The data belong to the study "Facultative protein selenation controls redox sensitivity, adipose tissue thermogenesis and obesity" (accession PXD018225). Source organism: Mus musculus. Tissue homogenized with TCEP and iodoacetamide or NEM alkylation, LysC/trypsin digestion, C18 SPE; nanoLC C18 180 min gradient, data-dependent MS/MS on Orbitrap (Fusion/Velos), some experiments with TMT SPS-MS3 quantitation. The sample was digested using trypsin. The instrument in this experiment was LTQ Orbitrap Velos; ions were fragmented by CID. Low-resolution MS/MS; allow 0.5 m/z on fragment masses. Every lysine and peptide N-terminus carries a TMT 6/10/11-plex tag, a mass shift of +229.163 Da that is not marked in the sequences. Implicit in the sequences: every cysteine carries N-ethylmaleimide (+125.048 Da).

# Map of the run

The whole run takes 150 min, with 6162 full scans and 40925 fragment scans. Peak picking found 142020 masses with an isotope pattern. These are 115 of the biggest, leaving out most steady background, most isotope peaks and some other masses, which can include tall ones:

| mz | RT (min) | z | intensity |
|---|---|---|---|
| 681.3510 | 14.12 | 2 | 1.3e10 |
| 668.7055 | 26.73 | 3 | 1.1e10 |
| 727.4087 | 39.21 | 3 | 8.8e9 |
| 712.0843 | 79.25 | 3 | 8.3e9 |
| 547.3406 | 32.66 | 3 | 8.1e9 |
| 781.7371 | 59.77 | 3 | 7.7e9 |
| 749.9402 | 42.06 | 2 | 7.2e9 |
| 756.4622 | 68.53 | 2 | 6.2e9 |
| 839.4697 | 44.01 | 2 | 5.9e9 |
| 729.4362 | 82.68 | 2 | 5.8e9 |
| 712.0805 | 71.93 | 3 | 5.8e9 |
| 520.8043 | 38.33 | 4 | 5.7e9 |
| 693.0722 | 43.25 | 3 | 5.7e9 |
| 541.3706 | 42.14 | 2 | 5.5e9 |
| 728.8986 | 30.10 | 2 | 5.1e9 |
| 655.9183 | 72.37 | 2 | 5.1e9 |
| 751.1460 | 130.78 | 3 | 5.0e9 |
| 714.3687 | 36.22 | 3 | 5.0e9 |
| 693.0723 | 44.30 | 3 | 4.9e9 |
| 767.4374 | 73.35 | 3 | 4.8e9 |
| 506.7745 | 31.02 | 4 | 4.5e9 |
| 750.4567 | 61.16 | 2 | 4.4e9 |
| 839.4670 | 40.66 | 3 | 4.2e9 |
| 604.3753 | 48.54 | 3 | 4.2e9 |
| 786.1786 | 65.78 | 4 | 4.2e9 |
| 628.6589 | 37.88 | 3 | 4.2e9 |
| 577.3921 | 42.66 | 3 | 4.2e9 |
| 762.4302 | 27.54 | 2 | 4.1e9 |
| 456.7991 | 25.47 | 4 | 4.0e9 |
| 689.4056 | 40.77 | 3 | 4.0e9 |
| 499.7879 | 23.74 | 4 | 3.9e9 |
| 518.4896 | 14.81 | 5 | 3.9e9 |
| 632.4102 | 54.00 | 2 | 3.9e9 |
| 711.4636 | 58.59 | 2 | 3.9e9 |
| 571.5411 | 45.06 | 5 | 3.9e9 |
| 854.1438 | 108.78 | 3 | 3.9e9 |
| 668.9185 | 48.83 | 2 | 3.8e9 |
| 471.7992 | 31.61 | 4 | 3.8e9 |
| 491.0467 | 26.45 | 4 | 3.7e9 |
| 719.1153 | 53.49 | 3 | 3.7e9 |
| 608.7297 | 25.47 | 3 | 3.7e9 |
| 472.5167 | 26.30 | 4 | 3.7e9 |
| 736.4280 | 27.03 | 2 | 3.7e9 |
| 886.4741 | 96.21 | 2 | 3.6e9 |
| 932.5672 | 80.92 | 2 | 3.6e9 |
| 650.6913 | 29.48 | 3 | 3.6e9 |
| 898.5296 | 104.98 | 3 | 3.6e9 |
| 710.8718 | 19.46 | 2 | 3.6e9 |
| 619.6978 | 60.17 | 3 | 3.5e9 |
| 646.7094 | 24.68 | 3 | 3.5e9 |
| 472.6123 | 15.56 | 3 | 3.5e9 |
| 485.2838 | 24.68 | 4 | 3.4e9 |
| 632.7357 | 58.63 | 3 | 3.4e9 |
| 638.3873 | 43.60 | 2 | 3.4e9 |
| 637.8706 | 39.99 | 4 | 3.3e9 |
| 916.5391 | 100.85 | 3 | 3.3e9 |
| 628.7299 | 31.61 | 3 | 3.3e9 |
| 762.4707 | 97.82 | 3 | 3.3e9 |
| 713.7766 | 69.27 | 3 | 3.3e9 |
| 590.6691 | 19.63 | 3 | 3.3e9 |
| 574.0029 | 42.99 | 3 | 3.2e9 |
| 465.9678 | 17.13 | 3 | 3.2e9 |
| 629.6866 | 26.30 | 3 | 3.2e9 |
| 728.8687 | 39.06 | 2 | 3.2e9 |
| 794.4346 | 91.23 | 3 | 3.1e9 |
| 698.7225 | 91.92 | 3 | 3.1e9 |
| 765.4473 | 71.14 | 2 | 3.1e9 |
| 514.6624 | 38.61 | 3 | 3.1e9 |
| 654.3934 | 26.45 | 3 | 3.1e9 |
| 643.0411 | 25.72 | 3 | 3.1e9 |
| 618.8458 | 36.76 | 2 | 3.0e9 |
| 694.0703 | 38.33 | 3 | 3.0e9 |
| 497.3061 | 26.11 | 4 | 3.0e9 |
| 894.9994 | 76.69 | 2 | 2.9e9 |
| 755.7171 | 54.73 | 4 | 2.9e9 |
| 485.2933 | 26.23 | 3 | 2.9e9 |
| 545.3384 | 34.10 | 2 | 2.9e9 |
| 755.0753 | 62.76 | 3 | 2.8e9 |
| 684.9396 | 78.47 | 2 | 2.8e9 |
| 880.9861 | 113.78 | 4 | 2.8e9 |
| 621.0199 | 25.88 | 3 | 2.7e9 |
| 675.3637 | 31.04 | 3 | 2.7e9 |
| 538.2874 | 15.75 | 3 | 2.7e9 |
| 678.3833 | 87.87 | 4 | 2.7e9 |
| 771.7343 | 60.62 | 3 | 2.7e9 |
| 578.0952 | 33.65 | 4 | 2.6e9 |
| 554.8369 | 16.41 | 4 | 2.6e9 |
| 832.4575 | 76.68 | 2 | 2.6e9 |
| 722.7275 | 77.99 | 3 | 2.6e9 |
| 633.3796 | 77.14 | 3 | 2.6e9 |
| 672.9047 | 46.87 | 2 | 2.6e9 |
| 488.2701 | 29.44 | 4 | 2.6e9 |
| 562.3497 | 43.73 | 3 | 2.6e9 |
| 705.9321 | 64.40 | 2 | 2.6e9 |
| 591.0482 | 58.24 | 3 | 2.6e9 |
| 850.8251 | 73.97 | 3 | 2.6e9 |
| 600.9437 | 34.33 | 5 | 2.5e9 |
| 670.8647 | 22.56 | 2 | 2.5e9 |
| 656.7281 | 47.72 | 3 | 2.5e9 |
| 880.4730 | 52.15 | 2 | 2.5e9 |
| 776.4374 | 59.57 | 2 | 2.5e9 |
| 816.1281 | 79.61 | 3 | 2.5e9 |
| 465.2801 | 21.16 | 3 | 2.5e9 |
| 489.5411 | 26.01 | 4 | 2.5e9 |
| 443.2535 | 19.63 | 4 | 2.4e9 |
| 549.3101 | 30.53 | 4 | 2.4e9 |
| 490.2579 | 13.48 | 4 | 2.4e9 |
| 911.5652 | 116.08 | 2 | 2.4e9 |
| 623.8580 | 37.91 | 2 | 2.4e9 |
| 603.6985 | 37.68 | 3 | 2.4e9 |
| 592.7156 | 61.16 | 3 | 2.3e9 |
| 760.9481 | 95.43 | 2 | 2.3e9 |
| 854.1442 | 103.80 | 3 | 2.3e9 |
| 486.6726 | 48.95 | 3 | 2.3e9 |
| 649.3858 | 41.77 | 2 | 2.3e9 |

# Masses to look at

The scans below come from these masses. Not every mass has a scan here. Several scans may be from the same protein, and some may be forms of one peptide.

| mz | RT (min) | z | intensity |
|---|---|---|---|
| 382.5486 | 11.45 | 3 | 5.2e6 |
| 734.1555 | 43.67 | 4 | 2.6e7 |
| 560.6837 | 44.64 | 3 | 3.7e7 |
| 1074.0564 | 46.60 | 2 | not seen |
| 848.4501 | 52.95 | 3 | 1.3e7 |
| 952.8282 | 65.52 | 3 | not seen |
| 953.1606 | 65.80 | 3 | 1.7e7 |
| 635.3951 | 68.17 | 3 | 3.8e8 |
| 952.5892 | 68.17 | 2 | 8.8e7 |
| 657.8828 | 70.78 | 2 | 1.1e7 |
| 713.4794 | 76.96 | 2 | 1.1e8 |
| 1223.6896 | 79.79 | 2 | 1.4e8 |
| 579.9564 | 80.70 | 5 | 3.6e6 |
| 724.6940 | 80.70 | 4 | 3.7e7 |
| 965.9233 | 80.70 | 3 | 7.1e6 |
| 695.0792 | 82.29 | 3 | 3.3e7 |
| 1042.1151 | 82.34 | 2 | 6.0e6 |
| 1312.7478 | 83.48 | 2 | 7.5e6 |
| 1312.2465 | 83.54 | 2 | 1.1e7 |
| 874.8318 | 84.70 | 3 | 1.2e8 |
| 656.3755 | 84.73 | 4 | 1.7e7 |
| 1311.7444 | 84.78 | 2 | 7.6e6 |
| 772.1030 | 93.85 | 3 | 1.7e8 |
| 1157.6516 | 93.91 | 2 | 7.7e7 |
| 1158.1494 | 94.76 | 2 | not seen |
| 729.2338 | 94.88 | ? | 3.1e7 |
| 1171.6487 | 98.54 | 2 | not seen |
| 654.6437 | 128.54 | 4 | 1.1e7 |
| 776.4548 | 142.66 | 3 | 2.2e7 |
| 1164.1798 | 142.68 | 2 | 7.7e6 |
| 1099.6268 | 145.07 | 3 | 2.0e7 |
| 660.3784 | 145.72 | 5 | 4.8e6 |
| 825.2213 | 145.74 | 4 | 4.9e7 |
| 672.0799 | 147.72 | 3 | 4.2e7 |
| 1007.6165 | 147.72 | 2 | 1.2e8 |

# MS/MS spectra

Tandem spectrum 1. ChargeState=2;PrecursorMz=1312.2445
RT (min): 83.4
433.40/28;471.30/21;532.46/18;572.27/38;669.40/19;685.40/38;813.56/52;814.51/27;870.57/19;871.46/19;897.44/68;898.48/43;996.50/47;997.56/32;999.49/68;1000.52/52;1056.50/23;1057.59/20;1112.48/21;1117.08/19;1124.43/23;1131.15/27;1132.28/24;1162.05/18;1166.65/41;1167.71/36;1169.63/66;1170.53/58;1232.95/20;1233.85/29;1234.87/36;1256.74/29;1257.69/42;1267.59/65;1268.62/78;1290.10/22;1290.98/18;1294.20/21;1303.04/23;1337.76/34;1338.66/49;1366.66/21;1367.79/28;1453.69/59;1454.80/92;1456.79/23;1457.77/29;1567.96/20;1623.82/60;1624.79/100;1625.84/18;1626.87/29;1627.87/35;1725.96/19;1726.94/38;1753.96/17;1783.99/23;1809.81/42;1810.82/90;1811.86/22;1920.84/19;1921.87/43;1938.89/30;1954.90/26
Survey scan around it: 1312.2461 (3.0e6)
Hits: {"AVATLQGEGLSVTGIVCHVGK via the M+1 peak": "98%"}
Fragment assignments: {"897.44": "y5", "999.49": "b8", "1169.63": "b10", "1267.59": "y9", "1623.82": "y13", "1453.69": "y11", "1170.53": "b10 M+1", "813.56": "b6", "1000.52": "b8 M+1", "1338.66": "b12-NH3", "996.50": "y6", "898.48": "y5 M+1", "1809.81": "y15", "1166.65": "y8", "685.40": "b5", "572.27": "b4", "1167.71": "y8 M+1", "1627.87": "b15 M+1", "997.56": "y6 M+1", "1256.74": "b11", "1626.87": "b15", "433.40": "y2", "814.51": "b6 M+1", "1056.50": "b9", "1456.79": "b13", "471.30": "b3", "1366.66": "y10", "669.40": "y4", "1725.96": "b16", "870.57": "b7", "1162.05": "y20++", "532.46": "y3"}

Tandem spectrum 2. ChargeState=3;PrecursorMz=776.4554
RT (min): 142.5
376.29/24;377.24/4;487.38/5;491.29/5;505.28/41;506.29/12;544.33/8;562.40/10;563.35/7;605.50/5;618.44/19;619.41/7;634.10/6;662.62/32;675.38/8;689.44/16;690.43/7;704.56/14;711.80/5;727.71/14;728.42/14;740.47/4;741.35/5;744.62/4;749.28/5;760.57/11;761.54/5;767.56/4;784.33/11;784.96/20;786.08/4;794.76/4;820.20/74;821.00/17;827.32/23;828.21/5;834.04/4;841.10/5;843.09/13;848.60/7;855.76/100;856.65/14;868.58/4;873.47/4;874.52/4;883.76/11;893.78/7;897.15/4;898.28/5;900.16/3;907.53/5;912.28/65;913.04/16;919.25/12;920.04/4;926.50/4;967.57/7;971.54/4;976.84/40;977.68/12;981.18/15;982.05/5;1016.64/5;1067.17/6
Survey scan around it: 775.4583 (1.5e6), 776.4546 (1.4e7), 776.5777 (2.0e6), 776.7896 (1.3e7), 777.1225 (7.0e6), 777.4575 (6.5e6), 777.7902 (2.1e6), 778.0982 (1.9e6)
Hits: {"SQVPVQLDLGGMLAALEK": "99%"}
Fragment assignments: {"855.76": "b15++", "820.20": "b14++", "912.28": "b16++", "505.28": "y2", "976.84": "b17++", "662.62": "b11++", "376.29": "y1", "618.44": "y3", "689.44": "y4", "727.71": "b12++", "506.29": "y2 M+1", "883.76": "y15-H2O++", "760.57": "y5", "784.33": "b13++", "544.33": "b3", "619.41": "y3 M+1", "690.43": "y4 M+1", "487.38": "y2-H2O", "605.50": "b9++", "761.54": "y5 M+1", "740.47": "b5", "868.58": "b6", "377.24": "y1 M+1", "873.47": "y6"}

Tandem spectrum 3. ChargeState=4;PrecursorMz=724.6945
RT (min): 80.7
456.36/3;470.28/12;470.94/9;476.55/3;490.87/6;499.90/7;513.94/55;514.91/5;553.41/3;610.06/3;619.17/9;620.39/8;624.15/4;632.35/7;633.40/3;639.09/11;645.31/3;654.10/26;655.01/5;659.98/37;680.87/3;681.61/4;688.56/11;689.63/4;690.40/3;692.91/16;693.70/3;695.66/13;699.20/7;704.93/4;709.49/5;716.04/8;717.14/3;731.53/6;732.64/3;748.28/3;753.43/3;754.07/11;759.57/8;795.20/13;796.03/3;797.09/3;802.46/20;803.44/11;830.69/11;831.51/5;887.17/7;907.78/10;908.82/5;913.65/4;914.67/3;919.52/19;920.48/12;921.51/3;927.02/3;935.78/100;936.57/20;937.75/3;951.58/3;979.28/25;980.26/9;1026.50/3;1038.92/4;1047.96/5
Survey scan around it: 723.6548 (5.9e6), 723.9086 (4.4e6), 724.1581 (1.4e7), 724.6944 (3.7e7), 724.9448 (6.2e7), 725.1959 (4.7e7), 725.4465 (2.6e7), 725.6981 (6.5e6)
Hits: {"FLAAVAHSPLAAQLKPTTPFK": "99%"}
Fragment assignments: {"935.78": "y13++", "513.94": "b8++", "659.98": "b15+++", "979.28": "y14++", "802.46": "b6", "919.52": "y6", "795.20": "y10++", "695.66": "y8++", "920.48": "y6 M+1", "470.28": "b7++", "803.44": "b6 M+1", "639.09": "y7++", "830.69": "y11++", "754.07": "b13++", "619.17": "b10++", "759.57": "y9++ or b18+++", "887.17": "y12++", "632.35": "b4", "731.53": "b5", "1026.50": "b8", "633.40": "b4 M+1", "732.64": "b5 M+1"}

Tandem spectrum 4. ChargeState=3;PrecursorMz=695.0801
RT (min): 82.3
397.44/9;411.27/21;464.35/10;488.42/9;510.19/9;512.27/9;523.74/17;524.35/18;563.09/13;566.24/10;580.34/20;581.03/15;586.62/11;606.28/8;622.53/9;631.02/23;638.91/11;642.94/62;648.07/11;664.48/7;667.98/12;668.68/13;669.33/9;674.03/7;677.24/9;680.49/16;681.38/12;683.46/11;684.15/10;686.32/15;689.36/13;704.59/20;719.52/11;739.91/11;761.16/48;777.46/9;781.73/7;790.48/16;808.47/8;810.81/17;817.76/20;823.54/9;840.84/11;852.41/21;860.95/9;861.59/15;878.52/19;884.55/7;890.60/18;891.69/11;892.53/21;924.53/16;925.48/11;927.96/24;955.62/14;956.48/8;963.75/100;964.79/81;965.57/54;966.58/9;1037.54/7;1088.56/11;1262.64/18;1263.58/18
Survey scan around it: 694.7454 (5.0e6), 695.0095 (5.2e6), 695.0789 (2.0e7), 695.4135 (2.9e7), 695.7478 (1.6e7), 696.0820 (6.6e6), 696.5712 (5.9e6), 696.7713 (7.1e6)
Hits: {"AYKPGALTFLLSMGR": "99%"}
Fragment assignments: {"761.16": "b10++", "631.02": "b8++", "411.27": "b3++", "817.76": "b11++", "580.34": "b7++", "704.59": "b9++", "1263.58": "y12 M+1", "1262.64": "y12", "810.81": "y13++", "924.53": "y8", "689.36": "precursor-H2O+++", "925.48": "y8 M+1", "464.35": "b2", "823.54": "y7", "488.42": "b5++", "860.95": "b12++", "808.47": "b11-H2O++", "1037.54": "y9"}

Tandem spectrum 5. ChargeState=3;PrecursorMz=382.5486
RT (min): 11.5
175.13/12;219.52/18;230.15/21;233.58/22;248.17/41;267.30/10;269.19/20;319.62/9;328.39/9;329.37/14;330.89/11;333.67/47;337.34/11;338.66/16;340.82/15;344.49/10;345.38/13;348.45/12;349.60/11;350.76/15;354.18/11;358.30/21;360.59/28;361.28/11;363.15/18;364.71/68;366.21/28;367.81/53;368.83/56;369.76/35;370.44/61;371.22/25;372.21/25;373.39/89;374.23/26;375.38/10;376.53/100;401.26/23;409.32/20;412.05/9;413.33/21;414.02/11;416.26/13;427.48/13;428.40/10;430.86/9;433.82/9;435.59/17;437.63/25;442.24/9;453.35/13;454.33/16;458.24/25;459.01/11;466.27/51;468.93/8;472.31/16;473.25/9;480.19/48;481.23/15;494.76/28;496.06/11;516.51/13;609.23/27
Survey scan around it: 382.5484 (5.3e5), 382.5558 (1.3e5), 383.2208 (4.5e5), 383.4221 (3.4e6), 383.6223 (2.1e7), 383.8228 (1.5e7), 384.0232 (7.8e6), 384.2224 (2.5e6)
Hits: {"SYTVGHPR": "60%", "VHAEAFSR": "15%", "none of these": "25%"}
The fragments do not clearly separate these candidates.
Fragment assignments (best match): {"376.53": "precursor-H2O+++", "466.27": "y4", "480.19": "b2", "333.67": "y6++", "409.32": "y3", "481.23": "b2 M+1", "340.82": "b4++", "175.13": "y1"}

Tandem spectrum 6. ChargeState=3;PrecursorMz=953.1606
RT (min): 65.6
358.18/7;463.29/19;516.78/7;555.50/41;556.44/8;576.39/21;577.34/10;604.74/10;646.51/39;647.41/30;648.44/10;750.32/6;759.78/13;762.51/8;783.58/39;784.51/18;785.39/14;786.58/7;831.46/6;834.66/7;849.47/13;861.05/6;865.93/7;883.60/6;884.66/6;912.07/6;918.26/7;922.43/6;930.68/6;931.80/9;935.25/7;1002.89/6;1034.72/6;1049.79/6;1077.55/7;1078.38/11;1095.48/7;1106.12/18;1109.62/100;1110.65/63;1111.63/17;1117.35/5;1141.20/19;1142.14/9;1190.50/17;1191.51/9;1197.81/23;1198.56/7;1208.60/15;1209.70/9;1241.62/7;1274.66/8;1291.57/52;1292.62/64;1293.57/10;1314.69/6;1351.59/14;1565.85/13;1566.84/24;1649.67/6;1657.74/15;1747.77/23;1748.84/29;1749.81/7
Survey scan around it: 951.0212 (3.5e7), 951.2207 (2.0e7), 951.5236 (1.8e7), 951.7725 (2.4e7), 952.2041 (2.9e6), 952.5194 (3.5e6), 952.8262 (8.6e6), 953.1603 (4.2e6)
Hits: {"DTASSASCLTPEMVPEVHAISK via the M+1 peak": "99%"}
Fragment assignments: {"1109.62": "y8", "1110.65": "y8 M+1", "1291.57": "b10", "555.50": "y8++", "646.51": "b10++", "783.58": "y12++", "647.41": "y4", "1748.84": "b14 M+1", "1747.77": "b14", "1197.81": "b20++ or y20-NH3++", "576.39": "y3", "463.29": "y2", "1141.20": "b19++", "784.51": "y5", "1190.50": "b9", "1208.60": "y9", "759.78": "b12++", "1565.85": "y12", "849.47": "b7", "648.44": "y4 M+1", "577.34": "y3 M+1", "604.74": "y9++", "1191.51": "b9 M+1", "1209.70": "y9 M+1", "762.51": "b6", "1077.55": "b8", "358.18": "y1-H2O", "750.32": "b12-H2O++", "883.60": "y6", "831.46": "b7-H2O"}

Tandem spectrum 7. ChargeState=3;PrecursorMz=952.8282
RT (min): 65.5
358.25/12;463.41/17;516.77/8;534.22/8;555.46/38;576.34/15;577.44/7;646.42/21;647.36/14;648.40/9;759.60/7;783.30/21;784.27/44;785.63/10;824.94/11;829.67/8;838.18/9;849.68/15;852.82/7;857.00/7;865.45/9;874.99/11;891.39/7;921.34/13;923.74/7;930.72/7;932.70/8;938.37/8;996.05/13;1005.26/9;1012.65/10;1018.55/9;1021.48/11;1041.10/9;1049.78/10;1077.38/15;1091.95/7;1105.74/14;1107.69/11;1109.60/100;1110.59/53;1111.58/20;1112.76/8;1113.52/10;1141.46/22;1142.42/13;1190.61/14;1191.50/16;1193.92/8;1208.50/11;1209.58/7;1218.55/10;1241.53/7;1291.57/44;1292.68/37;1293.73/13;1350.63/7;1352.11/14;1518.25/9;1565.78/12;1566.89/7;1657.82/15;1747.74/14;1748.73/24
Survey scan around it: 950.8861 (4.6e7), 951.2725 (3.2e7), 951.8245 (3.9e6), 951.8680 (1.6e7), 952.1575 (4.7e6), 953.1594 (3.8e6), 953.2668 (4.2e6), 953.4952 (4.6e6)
Hits: {"DTASSASCLTPEMVPEVHAISK": "99%"}
Fragment assignments: {"1109.60": "y8", "1110.59": "y8 M+1", "1291.57": "b10", "784.27": "y5", "555.46": "y8++", "1292.68": "b10 M+1", "1141.46": "b19++", "783.30": "y12++", "646.42": "b10++", "576.34": "y3", "1077.38": "b8", "647.36": "y4", "1747.74": "b14", "1190.61": "y9-H2O or b9", "1105.74": "b18++", "1565.78": "y12", "358.25": "y1-H2O", "824.94": "b13++ or y13-H2O++", "1012.65": "y7", "865.45": "y6-H2O or b14-H2O++", "838.18": "y21+++", "759.60": "b12++", "1241.53": "b21++", "1566.89": "y12 M+1", "577.44": "y3 M+1"}

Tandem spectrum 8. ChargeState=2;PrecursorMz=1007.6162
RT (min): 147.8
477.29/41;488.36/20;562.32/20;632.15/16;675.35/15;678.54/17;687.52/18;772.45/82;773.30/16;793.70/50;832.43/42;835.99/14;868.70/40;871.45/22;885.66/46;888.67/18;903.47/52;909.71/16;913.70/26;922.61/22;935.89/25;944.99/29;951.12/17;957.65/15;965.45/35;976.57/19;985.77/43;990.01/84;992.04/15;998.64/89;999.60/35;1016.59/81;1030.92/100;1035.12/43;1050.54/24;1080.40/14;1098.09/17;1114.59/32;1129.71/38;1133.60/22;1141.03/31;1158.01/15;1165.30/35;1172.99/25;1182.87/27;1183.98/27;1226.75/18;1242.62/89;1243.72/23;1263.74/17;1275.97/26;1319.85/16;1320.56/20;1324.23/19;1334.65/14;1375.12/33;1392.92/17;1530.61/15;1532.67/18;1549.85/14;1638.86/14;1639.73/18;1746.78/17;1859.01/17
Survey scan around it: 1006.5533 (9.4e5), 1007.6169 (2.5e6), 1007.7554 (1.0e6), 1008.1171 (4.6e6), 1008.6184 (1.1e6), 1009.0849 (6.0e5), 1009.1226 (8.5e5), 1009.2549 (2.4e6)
Hits: {"FCNLALLLPVVTK": "99%"}
Fragment assignments: {"1242.62": "b8", "772.45": "y5", "1016.59": "b6", "903.47": "b5", "885.66": "y6", "832.43": "b4", "477.29": "y2", "1129.71": "b7", "1182.87": "y9", "1243.72": "b8 M+1", "1392.92": "y11-NH3", "773.30": "y5 M+1", "675.35": "y4", "1638.86": "b12"}

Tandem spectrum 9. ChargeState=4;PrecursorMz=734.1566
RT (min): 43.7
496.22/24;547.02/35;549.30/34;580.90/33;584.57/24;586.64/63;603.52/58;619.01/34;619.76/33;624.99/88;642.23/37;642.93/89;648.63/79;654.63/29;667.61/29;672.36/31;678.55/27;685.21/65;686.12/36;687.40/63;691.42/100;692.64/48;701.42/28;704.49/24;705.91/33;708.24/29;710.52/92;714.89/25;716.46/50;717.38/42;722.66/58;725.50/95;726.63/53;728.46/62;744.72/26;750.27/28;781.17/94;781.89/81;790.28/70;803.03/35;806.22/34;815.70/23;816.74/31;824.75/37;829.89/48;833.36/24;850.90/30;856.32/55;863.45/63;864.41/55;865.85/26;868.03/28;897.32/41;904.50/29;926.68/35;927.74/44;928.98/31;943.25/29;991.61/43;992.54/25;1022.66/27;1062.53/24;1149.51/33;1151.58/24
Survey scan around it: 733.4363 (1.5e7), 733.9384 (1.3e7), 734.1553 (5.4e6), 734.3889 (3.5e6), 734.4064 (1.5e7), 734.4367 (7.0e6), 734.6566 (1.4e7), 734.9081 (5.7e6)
Hits: {"KFGSLTLPEESHSAQGASVVFQR": "99%"}
Fragment assignments: {"781.17": "b10++", "687.40": "y13++", "863.45": "y8", "603.52": "b7++", "991.61": "y9 or b5", "824.75": "b11++", "547.02": "b6++", "549.30": "y4", "1149.51": "y11", "816.74": "y15++", "678.55": "y13-H2O++", "1062.53": "y10", "815.70": "b11-H2O++"}

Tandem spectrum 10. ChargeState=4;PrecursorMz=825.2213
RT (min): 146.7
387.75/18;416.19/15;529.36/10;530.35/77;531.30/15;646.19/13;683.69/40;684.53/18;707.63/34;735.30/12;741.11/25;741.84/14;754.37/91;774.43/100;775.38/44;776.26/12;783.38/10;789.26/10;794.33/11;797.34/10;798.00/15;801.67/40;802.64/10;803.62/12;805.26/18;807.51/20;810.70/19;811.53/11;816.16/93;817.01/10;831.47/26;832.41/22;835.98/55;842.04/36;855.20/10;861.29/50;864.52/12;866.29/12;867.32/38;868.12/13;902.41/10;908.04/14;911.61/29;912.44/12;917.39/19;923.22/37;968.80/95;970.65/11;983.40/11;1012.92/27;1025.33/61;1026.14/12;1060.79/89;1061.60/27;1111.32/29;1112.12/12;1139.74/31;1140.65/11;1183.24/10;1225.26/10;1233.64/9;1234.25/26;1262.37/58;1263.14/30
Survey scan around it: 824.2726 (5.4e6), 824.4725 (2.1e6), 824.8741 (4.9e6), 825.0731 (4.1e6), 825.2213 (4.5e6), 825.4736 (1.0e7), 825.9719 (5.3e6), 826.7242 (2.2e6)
Hits: {"MVLLQGGEALPFSHLILATGSTGPFPGK via the M+1 peak": "90%"}
Fragment assignments: {"774.43": "y5", "968.80": "b16++", "1060.79": "b18++", "530.35": "y3", "1025.33": "b17++", "1262.37": "b23++", "775.38": "y5 M+1", "1139.74": "b20++", "1111.32": "b19++", "831.47": "y6", "531.30": "y3 M+1", "416.19": "y6++ or y2-NH3", "794.33": "y14++", "1183.24": "b21++"}

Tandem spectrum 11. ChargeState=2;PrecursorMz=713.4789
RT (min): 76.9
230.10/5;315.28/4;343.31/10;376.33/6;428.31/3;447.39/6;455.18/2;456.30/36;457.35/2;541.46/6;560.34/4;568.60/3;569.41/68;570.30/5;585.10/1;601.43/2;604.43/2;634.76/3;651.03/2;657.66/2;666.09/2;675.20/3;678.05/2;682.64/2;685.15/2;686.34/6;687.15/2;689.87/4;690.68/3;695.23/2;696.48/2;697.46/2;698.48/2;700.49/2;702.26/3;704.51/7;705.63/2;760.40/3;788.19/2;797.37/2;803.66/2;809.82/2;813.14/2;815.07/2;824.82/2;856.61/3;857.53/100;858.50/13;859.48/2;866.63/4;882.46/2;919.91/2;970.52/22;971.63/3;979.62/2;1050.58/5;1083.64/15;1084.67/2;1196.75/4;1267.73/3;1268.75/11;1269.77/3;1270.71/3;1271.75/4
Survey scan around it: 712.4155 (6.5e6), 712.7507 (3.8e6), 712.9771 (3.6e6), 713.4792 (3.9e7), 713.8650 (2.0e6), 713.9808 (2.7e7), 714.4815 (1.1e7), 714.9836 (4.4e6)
Hits: {"LEPLGIVVK": "65%", "none of these": "35%"}
Fragment assignments: {"857.53": "y6", "569.41": "b3", "1083.64": "y8", "858.50": "y6 M+1", "343.31": "b1", "704.51": "precursor-H2O++", "376.33": "y1", "541.46": "a3", "1050.58": "b8", "570.30": "b3 M+1", "315.28": "a1", "1084.67": "y8 M+1"}

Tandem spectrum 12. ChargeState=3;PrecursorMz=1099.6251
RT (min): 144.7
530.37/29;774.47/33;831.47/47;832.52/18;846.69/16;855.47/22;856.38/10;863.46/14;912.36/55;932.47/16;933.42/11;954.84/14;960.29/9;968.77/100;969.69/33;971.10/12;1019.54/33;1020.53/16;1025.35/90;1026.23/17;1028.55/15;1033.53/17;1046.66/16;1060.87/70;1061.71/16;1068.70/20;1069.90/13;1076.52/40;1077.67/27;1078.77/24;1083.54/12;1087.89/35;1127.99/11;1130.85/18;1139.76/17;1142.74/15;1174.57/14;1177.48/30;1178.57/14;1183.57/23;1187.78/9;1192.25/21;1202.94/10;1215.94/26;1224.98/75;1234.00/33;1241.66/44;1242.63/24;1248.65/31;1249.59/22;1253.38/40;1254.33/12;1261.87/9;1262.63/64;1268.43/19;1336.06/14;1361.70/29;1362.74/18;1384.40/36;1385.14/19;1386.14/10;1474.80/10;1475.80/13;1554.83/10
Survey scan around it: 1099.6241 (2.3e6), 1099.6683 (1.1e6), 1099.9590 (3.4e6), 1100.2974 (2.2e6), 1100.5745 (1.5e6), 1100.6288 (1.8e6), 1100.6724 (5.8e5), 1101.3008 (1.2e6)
Hits: {"MVLLQGGEALPFSHLILATGSTGPFPGK": "99%"}
Fragment assignments: {"968.77": "b16++", "1025.35": "b17++", "1060.87": "b18++", "1262.63": "b23++", "912.36": "b15++", "831.47": "y6", "1241.66": "b10", "1253.38": "b23-H2O++", "1076.52": "y9", "1384.40": "b25++", "1019.54": "y8", "1234.00": "b22++", "774.47": "y5", "1248.65": "y11", "1177.48": "y10", "1361.70": "y12", "530.37": "y3", "1077.67": "y9 M+1", "1242.63": "b10 M+1", "855.47": "b14++", "1249.59": "y11 M+1", "1130.85": "b20-H2O++", "832.52": "y6 M+1", "1139.76": "b20++", "1020.53": "y8 M+1", "932.47": "y7", "1028.55": "y18++", "863.46": "y15++", "1178.57": "y10 M+1", "933.42": "y7 M+1", "1554.83": "b13-H2O", "1474.80": "y13"}

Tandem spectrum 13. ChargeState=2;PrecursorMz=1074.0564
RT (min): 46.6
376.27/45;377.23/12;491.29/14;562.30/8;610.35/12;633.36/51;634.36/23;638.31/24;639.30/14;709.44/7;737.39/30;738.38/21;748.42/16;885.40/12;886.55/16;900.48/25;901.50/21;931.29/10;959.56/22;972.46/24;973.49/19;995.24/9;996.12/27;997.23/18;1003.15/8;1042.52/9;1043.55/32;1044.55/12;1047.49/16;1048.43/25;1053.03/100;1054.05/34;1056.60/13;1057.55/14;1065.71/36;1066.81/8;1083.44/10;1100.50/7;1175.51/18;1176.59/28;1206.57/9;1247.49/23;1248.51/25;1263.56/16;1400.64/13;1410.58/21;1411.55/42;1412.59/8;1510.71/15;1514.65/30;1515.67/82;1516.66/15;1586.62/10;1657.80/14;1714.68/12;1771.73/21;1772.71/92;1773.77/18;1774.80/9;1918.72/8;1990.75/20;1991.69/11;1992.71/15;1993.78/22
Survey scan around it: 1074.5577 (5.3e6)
Hits: {"GFGFVYFQSHDAADK": "99%"}
Fragment assignments: {"633.36": "y4", "376.27": "y1", "737.39": "b5", "1514.65": "b11", "900.48": "b6", "972.46": "y7", "638.31": "b4", "1247.49": "y9", "634.36": "y4 M+1", "1771.73": "b14", "1410.58": "y10", "973.49": "y7 M+1", "1175.51": "b8", "1047.49": "b7", "748.42": "y5", "886.55": "b14++", "491.29": "y2 or b3", "610.35": "a4", "377.23": "y1 M+1", "885.40": "y6", "1083.44": "y8-NH3", "562.30": "y3", "1100.50": "y8", "709.44": "a5"}

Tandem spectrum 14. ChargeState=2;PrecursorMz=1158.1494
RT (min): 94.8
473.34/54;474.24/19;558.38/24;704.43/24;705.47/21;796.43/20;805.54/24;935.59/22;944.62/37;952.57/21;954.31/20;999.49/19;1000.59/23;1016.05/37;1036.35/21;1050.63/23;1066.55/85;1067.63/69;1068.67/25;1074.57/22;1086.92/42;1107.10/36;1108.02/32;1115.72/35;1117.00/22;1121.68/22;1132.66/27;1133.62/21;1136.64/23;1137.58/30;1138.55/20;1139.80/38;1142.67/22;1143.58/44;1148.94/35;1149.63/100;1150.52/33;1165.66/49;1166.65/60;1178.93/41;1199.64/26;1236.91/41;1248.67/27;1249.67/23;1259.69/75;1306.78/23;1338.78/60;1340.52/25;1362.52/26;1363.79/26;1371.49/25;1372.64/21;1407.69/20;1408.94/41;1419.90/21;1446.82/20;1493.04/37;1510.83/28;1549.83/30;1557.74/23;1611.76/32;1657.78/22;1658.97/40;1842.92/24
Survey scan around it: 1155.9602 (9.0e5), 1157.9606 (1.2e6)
Hits: {"TLLFTFN[Deamidated]VPGSGNTYPK": "65%", "none of these": "35%"}
Fragment assignments: {"1149.63": "y9", "1166.65": "b8", "473.34": "y2", "1148.94": "precursor-H2O++", "1150.52": "y9 M+1", "1611.76": "y13", "1510.83": "y12", "1132.66": "y9-NH3", "1248.67": "y10", "1363.79": "y11", "805.54": "b5", "1842.92": "b15", "704.43": "b4", "1249.67": "y10 M+1", "1050.63": "b7-NH3", "935.59": "b6-NH3", "1133.62": "y9-NH3 M+1", "952.57": "b6", "1407.69": "b11", "1446.82": "b12-H2O", "474.24": "y2 M+1"}

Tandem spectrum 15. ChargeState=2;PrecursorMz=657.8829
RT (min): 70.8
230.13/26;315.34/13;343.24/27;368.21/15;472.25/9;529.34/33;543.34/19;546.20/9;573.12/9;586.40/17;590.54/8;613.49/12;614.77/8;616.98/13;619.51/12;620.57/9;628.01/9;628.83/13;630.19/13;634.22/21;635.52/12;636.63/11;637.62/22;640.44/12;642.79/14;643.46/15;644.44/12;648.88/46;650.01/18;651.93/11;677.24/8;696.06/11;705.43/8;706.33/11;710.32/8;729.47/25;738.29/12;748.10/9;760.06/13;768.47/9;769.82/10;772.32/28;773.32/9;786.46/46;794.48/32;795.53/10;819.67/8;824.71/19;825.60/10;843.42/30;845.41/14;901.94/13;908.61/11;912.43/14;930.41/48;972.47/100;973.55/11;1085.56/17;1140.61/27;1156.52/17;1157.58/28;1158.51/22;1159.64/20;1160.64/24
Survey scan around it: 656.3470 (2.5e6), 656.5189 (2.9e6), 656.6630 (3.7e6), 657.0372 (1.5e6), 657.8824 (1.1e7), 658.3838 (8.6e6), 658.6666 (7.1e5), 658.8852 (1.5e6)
Hits: {"LWGWASPLR": "99%"}
Fragment assignments: {"972.47": "y8", "930.41": "b6", "648.88": "precursor-H2O++", "786.46": "y7", "529.34": "b2", "843.42": "b5", "1140.61": "b8", "343.24": "b1", "729.47": "y6", "543.34": "y5", "586.40": "b3", "368.21": "y3-NH3", "912.43": "b6-H2O", "315.34": "a1", "973.55": "y8 M+1", "472.25": "y4"}

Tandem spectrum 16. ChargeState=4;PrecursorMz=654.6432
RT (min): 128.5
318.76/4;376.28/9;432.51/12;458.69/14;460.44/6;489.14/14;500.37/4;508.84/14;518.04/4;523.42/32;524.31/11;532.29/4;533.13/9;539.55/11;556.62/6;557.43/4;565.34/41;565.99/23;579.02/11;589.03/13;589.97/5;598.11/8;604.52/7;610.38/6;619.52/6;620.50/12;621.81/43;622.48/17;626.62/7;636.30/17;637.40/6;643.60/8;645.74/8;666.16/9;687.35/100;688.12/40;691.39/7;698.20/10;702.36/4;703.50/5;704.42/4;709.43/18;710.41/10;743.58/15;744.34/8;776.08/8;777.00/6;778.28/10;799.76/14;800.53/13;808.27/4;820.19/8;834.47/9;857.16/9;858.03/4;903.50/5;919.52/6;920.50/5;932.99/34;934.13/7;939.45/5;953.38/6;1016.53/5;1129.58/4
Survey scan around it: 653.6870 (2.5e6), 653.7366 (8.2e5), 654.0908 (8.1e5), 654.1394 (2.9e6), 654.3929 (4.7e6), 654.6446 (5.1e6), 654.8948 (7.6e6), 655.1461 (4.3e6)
Relative to scan 8, the neutral mass is about 601.33 Da heavier. Shared peaks include scan 8's b5, b6 and b7.
Hits: {"FCNLALLLPVVTKEDK": "99%"}
Fragment assignments: {"687.35": "y8++", "621.81": "b8++", "565.34": "b7++", "458.69": "y8+++", "620.50": "y3", "376.28": "y1", "857.16": "y11++", "820.19": "b12++", "691.39": "a3", "1016.53": "b6", "903.50": "b5", "1129.58": "b7", "702.36": "b3-NH3"}

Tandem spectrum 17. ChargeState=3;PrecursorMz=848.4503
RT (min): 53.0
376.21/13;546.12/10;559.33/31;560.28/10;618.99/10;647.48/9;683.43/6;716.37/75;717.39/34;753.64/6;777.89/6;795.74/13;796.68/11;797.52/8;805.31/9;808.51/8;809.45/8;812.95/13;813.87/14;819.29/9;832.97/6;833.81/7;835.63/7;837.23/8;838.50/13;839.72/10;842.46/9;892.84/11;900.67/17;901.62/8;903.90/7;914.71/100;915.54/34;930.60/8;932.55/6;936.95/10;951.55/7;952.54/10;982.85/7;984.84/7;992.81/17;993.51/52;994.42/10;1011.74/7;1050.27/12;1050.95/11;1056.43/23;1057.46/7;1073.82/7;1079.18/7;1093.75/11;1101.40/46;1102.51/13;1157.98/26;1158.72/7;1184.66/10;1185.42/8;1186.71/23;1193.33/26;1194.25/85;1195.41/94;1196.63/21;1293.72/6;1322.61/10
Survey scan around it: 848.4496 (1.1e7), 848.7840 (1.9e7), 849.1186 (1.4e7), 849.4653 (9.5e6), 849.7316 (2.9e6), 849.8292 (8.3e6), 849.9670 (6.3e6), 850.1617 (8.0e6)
Hits: {"ITDNMFCAGYKPGEGK": "99%"}
Fragment assignments: {"914.71": "b11++", "716.37": "y5", "1101.40": "y15++", "717.39": "y5 M+1", "559.33": "b3", "1056.43": "b14++ or y6-NH3", "992.81": "y13++", "376.21": "y1", "1050.95": "y14++", "560.28": "b3 M+1", "842.46": "precursor-H2O+++", "647.48": "y8++", "1073.82": "y6", "951.55": "b6", "1293.72": "y8"}

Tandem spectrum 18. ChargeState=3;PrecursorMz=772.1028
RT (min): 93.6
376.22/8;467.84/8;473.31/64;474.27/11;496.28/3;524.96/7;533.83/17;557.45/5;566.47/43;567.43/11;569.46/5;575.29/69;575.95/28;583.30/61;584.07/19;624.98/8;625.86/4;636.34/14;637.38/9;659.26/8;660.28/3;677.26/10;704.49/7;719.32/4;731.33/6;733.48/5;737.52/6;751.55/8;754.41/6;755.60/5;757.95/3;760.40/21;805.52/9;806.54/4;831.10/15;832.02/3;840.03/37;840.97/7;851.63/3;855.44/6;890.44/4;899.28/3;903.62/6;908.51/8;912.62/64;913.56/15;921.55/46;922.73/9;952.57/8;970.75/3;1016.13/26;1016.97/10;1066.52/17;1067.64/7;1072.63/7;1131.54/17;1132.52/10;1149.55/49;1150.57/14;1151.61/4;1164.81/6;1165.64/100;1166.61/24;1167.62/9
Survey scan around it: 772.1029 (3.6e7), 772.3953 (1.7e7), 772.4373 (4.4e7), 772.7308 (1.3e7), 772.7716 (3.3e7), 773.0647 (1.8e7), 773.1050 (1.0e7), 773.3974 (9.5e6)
Hits: {"TLLFTFNVPGSGNTYPK": "99%"}
Fragment assignments: {"1165.64": "b8", "575.29": "y9++", "912.62": "b15-H2O++", "473.31": "y2", "583.30": "b8++", "1149.55": "y9", "921.55": "b15++", "566.47": "y9-H2O++", "840.03": "b14++", "1166.61": "b8 M+1", "533.83": "b7++", "1131.54": "y9-H2O", "1066.52": "b7", "831.10": "b14-H2O++", "636.34": "y3", "1150.57": "y9 M+1", "474.27": "y2 M+1", "1132.52": "y9-H2O M+1", "805.52": "b5", "624.98": "y10++", "376.22": "y1", "952.57": "b6", "908.51": "y6", "704.49": "b4", "1067.64": "b7 M+1", "737.52": "y4", "557.45": "b3", "806.54": "b5 M+1", "890.44": "y6-H2O", "719.32": "y4-H2O"}

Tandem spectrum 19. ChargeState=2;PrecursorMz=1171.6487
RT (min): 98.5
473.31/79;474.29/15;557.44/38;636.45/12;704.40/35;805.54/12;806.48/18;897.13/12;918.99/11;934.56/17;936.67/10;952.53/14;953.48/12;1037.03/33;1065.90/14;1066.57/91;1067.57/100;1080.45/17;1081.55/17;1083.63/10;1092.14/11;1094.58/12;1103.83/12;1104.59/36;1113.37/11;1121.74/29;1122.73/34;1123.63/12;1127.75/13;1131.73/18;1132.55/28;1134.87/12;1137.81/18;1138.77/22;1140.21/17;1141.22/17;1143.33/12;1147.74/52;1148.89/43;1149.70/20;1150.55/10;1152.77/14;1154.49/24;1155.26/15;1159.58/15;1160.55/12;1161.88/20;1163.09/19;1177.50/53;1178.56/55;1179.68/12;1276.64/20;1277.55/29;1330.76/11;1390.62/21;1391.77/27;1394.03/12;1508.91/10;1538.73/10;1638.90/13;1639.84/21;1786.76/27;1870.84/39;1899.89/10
Compared with scan 18, this peptide measures about 28.00 Da heavier. Shared peaks include scan 18's b3, b4, b5, b6, b7, y2 and y3. Shifted by that mass: scan 18's y9 to 1177.50.
Hits: {"TLLFTFNVPGSGNT[Formyl]YPK": "75%", "TLLFTFNVPGS[Formyl]GNTYPK": "10%", "none of these": "15%"}
Localization is not certain.
Fragment assignments (best match): {"1066.57": "b7", "473.31": "y2", "1177.50": "y9", "557.44": "b3", "704.40": "b4", "1390.62": "y11", "1276.64": "y10", "934.56": "b6-H2O", "1080.45": "y8", "474.29": "y2 M+1", "1159.58": "y9-H2O", "952.53": "b6", "1638.90": "y13", "636.45": "y3", "805.54": "b5"}

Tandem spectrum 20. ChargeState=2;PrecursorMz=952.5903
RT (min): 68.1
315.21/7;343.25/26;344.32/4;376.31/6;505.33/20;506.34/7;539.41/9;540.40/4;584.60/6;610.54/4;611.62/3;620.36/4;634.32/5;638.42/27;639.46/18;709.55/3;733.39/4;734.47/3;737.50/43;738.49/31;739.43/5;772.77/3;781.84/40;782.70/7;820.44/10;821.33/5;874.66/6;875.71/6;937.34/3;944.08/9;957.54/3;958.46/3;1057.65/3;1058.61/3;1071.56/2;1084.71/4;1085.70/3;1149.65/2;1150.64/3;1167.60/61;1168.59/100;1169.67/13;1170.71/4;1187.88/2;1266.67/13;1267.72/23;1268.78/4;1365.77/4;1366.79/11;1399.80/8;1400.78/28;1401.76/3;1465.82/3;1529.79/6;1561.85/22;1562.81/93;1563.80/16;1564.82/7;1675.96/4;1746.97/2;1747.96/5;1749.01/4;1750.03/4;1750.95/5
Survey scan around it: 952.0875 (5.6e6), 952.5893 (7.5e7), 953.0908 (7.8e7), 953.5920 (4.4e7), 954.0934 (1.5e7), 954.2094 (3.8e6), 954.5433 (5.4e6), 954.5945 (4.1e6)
Hits: {"LPVVVPLHSLDEK": "99%"}
Fragment assignments: {"1167.60": "y8", "737.50": "b5", "781.84": "y12++", "638.42": "b4", "343.25": "b1", "1561.85": "y12", "505.33": "y2", "1266.67": "y9", "820.44": "y5", "539.41": "b3", "1399.80": "b11", "506.34": "y2 M+1", "315.21": "a1", "376.31": "y1", "821.33": "y5 M+1", "733.39": "y4", "610.54": "a4", "1084.71": "b8", "540.40": "b3 M+1", "1365.77": "y10", "1150.64": "y8-NH3", "709.55": "a5", "957.54": "y6", "1085.70": "b8 M+1", "734.47": "y4 M+1", "1149.65": "y8-H2O"}

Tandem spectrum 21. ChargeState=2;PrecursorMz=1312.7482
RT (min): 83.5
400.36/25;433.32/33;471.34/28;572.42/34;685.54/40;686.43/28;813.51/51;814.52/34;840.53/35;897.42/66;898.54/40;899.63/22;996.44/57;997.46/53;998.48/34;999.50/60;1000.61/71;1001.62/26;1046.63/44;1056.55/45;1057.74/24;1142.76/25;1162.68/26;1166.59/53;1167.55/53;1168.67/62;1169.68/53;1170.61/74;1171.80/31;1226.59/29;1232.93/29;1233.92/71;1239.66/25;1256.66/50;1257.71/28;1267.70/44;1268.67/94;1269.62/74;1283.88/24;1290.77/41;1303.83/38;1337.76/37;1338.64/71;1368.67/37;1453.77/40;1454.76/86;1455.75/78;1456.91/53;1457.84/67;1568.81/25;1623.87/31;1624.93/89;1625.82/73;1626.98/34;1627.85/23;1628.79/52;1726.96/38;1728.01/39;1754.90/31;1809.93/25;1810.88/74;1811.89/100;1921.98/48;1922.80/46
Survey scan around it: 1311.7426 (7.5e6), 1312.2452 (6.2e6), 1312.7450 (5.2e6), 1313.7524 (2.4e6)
Hits: {"AVATLQGEGLSVTGIVCHVGK via the M+2 peak": "95%", "AVATLQ[Deamidated]GEGLSVTGIVCHVGK via the M+1 peak": "5%"}
Either deamidation, or the instrument picked a heavier isotope.
Fragment assignments (best match): {"897.42": "y5", "999.50": "b8", "996.44": "y6", "1166.59": "y8", "813.51": "b6", "1256.66": "b11", "1056.55": "b9", "1267.70": "y9", "1453.77": "y11", "685.54": "b5", "898.54": "y5 M+1", "1337.76": "b12-H2O", "572.42": "b4", "814.52": "b6 M+1", "433.32": "y2", "1623.87": "y13", "471.34": "b3", "1257.71": "b11 M+1", "1809.93": "y15", "400.36": "b2", "1239.66": "b11-NH3", "1057.74": "b9 M+1"}

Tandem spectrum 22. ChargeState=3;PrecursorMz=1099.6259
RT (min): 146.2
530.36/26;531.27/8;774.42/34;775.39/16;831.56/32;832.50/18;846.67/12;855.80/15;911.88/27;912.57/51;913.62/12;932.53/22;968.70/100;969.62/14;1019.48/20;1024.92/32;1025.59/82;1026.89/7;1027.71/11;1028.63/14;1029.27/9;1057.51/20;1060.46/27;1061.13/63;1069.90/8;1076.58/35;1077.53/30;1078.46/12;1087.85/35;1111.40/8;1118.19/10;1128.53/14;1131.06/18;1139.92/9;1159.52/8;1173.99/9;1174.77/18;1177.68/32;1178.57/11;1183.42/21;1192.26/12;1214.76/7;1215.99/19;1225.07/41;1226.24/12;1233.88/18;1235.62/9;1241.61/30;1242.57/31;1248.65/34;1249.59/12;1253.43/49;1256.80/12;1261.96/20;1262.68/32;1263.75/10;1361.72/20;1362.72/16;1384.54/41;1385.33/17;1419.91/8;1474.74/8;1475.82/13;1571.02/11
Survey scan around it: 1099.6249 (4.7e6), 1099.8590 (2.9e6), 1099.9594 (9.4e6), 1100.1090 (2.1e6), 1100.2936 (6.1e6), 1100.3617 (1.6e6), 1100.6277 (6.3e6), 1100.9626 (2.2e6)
The same precursor as scan 12, but 2 min later. Recurring here: that scan's y7, y8, y9, y10, y11, y12, y13 and y18++.
Hits: {"MVLLQGGEALPFSHLILATGSTGPFPGK": "99%"}
Fragment assignments: {"968.70": "b16++", "1025.59": "b17++", "1384.54": "b25++", "1076.58": "y9", "774.42": "y5", "1248.65": "y11", "831.56": "y6", "1262.68": "b23++", "1177.68": "y10", "1242.57": "y23++", "1241.61": "b10", "1077.53": "y9 M+1", "911.88": "b15++", "1060.46": "b18++", "530.36": "y3", "932.53": "y7", "1183.42": "b21++", "1361.72": "y12", "1057.51": "b8", "1019.48": "y8", "832.50": "y6 M+1", "1233.88": "b22++", "775.39": "y5 M+1", "855.80": "b14++", "1128.53": "b9", "1028.63": "y18++", "1249.59": "y11 M+1", "846.67": "b14-H2O++", "1178.57": "y10 M+1", "1139.92": "b20++", "1111.40": "b19++", "1474.74": "y13", "531.27": "y3 M+1", "1159.52": "y10-H2O"}

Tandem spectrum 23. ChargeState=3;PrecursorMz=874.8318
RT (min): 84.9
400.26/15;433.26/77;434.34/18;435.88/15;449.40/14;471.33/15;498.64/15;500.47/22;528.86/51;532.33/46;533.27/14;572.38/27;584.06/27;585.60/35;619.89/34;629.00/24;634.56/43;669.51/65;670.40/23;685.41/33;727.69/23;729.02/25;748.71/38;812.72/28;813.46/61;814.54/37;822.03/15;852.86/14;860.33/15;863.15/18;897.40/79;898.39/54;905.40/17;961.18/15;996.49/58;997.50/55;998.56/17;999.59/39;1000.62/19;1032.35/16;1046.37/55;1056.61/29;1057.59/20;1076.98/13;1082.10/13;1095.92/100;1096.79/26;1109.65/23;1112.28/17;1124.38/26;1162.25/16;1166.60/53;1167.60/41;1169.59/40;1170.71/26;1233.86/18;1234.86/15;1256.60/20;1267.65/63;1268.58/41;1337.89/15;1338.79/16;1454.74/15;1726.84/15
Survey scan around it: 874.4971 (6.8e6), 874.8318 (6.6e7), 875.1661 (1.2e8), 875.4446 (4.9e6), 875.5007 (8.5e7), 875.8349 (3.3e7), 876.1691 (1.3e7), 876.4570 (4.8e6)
Hits: {"AVATLQGEGLSVTGIVCHVGK": "99%"}
Fragment assignments: {"1095.92": "b19++", "897.40": "y5", "433.26": "y2", "669.51": "y4 or b12-H2O++", "1267.65": "y9", "813.46": "b6", "996.49": "y6", "1046.37": "b18++", "898.39": "y5 M+1", "1166.60": "y8", "532.33": "y3", "634.56": "y9++", "1268.58": "y9 M+1", "1167.60": "y8 M+1", "1169.59": "b10", "999.59": "b8", "814.54": "b6 M+1", "585.60": "b10++", "619.89": "b11-H2O++", "685.41": "b5", "1056.61": "b9", "812.72": "y13++", "572.38": "b4", "584.06": "y8++", "1170.71": "b10 M+1", "1124.38": "b20++", "729.02": "b13++", "629.00": "b11++", "727.69": "y11++", "1109.65": "y7", "500.47": "b8++", "1256.60": "b11", "1057.59": "b9 M+1", "1000.62": "b8 M+1", "434.34": "y2 M+1", "1112.28": "y19++", "905.40": "y15++", "435.88": "b7++", "400.26": "b2", "471.33": "b3", "498.64": "y6++", "533.27": "y3 M+1", "449.40": "y5++", "1076.98": "y18++"}

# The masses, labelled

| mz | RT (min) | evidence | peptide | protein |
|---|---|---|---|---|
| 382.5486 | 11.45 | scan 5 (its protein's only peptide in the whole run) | SYTVGHPR (uncertain) | Thsd1, if the peptide is right (rests on one peptide) |
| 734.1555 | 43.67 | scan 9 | KFGSLTLPEESHSAQGASVVFQR | Rmdn2 |
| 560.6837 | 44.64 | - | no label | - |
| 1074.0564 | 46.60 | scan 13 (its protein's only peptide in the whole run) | GFGFVYFQSHDAADK | Hnrnpa0 (rests on one peptide) |
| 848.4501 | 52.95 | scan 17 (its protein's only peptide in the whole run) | ITDNMFCAGYKPGEGK | F2 of Bos taurus, a contaminant (rests on one peptide) |
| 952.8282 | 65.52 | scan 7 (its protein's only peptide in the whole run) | DTASSASCLTPEMVPEVHAISK | Dglucy (rests on one peptide) |
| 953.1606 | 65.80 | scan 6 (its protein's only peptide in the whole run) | DTASSASCLTPEMVPEVHAISK via the M+1 peak | Dglucy (rests on one peptide) |
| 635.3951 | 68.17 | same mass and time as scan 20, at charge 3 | LPVVVPLHSLDEK | Clpx |
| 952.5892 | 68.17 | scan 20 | LPVVVPLHSLDEK | Clpx |
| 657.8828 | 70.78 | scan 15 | LWGWASPLR | Ascc3 |
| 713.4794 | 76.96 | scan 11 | LEPLGIVVK (uncertain) | Ascc3, if the peptide is right |
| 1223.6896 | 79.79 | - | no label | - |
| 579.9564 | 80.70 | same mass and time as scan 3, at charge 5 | FLAAVAHSPLAAQLKPTTPFK | Mov10 |
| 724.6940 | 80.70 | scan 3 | FLAAVAHSPLAAQLKPTTPFK | Mov10 |
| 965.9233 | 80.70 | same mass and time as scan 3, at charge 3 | FLAAVAHSPLAAQLKPTTPFK | Mov10 |
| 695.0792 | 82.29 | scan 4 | AYKPGALTFLLSMGR | Aifm2 |
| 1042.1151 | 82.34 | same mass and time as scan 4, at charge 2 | AYKPGALTFLLSMGR | Aifm2 |
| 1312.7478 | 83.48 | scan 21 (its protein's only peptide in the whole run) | AVATLQGEGLSVTGIVCHVGK via the M+2 peak | Dhrs4 (rests on one peptide) |
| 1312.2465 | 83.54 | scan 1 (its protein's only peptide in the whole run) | AVATLQGEGLSVTGIVCHVGK via the M+1 peak | Dhrs4 (rests on one peptide) |
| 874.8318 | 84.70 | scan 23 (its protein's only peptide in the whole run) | AVATLQGEGLSVTGIVCHVGK | Dhrs4 (rests on one peptide) |
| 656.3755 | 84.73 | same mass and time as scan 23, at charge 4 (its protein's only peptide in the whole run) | AVATLQGEGLSVTGIVCHVGK | Dhrs4 (rests on one peptide) |
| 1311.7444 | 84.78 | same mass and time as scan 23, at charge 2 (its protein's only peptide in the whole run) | AVATLQGEGLSVTGIVCHVGK | Dhrs4 (rests on one peptide) |
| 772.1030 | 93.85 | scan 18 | TLLFTFNVPGSGNTYPK | Ccdc47 |
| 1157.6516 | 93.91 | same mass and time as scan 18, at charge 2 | TLLFTFNVPGSGNTYPK | Ccdc47 |
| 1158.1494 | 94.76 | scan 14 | TLLFTFN[Deamidated]VPGSGNTYPK (uncertain) | Ccdc47, if the peptide is right |
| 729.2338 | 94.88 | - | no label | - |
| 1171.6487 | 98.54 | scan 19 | TLLFTFNVPGSGNT[Formyl]YPK (site uncertain) | Ccdc47 |
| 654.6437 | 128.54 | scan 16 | FCNLALLLPVVTKEDK | Rmdn2 |
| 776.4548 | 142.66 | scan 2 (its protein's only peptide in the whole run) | SQVPVQLDLGGMLAALEK | Secisbp2 (rests on one peptide) |
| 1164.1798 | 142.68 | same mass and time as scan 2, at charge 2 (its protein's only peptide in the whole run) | SQVPVQLDLGGMLAALEK | Secisbp2 (rests on one peptide) |
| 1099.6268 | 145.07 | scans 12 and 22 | MVLLQGGEALPFSHLILATGSTGPFPGK | Aifm2 |
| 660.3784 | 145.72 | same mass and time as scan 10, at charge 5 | MVLLQGGEALPFSHLILATGSTGPFPGK via the M+1 peak | Aifm2 |
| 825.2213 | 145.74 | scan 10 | MVLLQGGEALPFSHLILATGSTGPFPGK via the M+1 peak | Aifm2 |
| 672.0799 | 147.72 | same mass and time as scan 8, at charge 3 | FCNLALLLPVVTK | Rmdn2 |
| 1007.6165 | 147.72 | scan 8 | FCNLALLLPVVTK | Rmdn2 |

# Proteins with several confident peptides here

- Scans 4, 10, 12 and 22: 2 peptides of Ferroptosis suppressor protein 1 (Aifm2, Q8BUE4). These scans cover residues 91-118 and 320-334 of its 373 residues.
- Scans 8, 9 and 16: 3 peptides of Regulator of microtubule dynamics protein 2 (Rmdn2, Q8BSE0). These scans cover residues 48-70 and 380-395 of its 410 residues.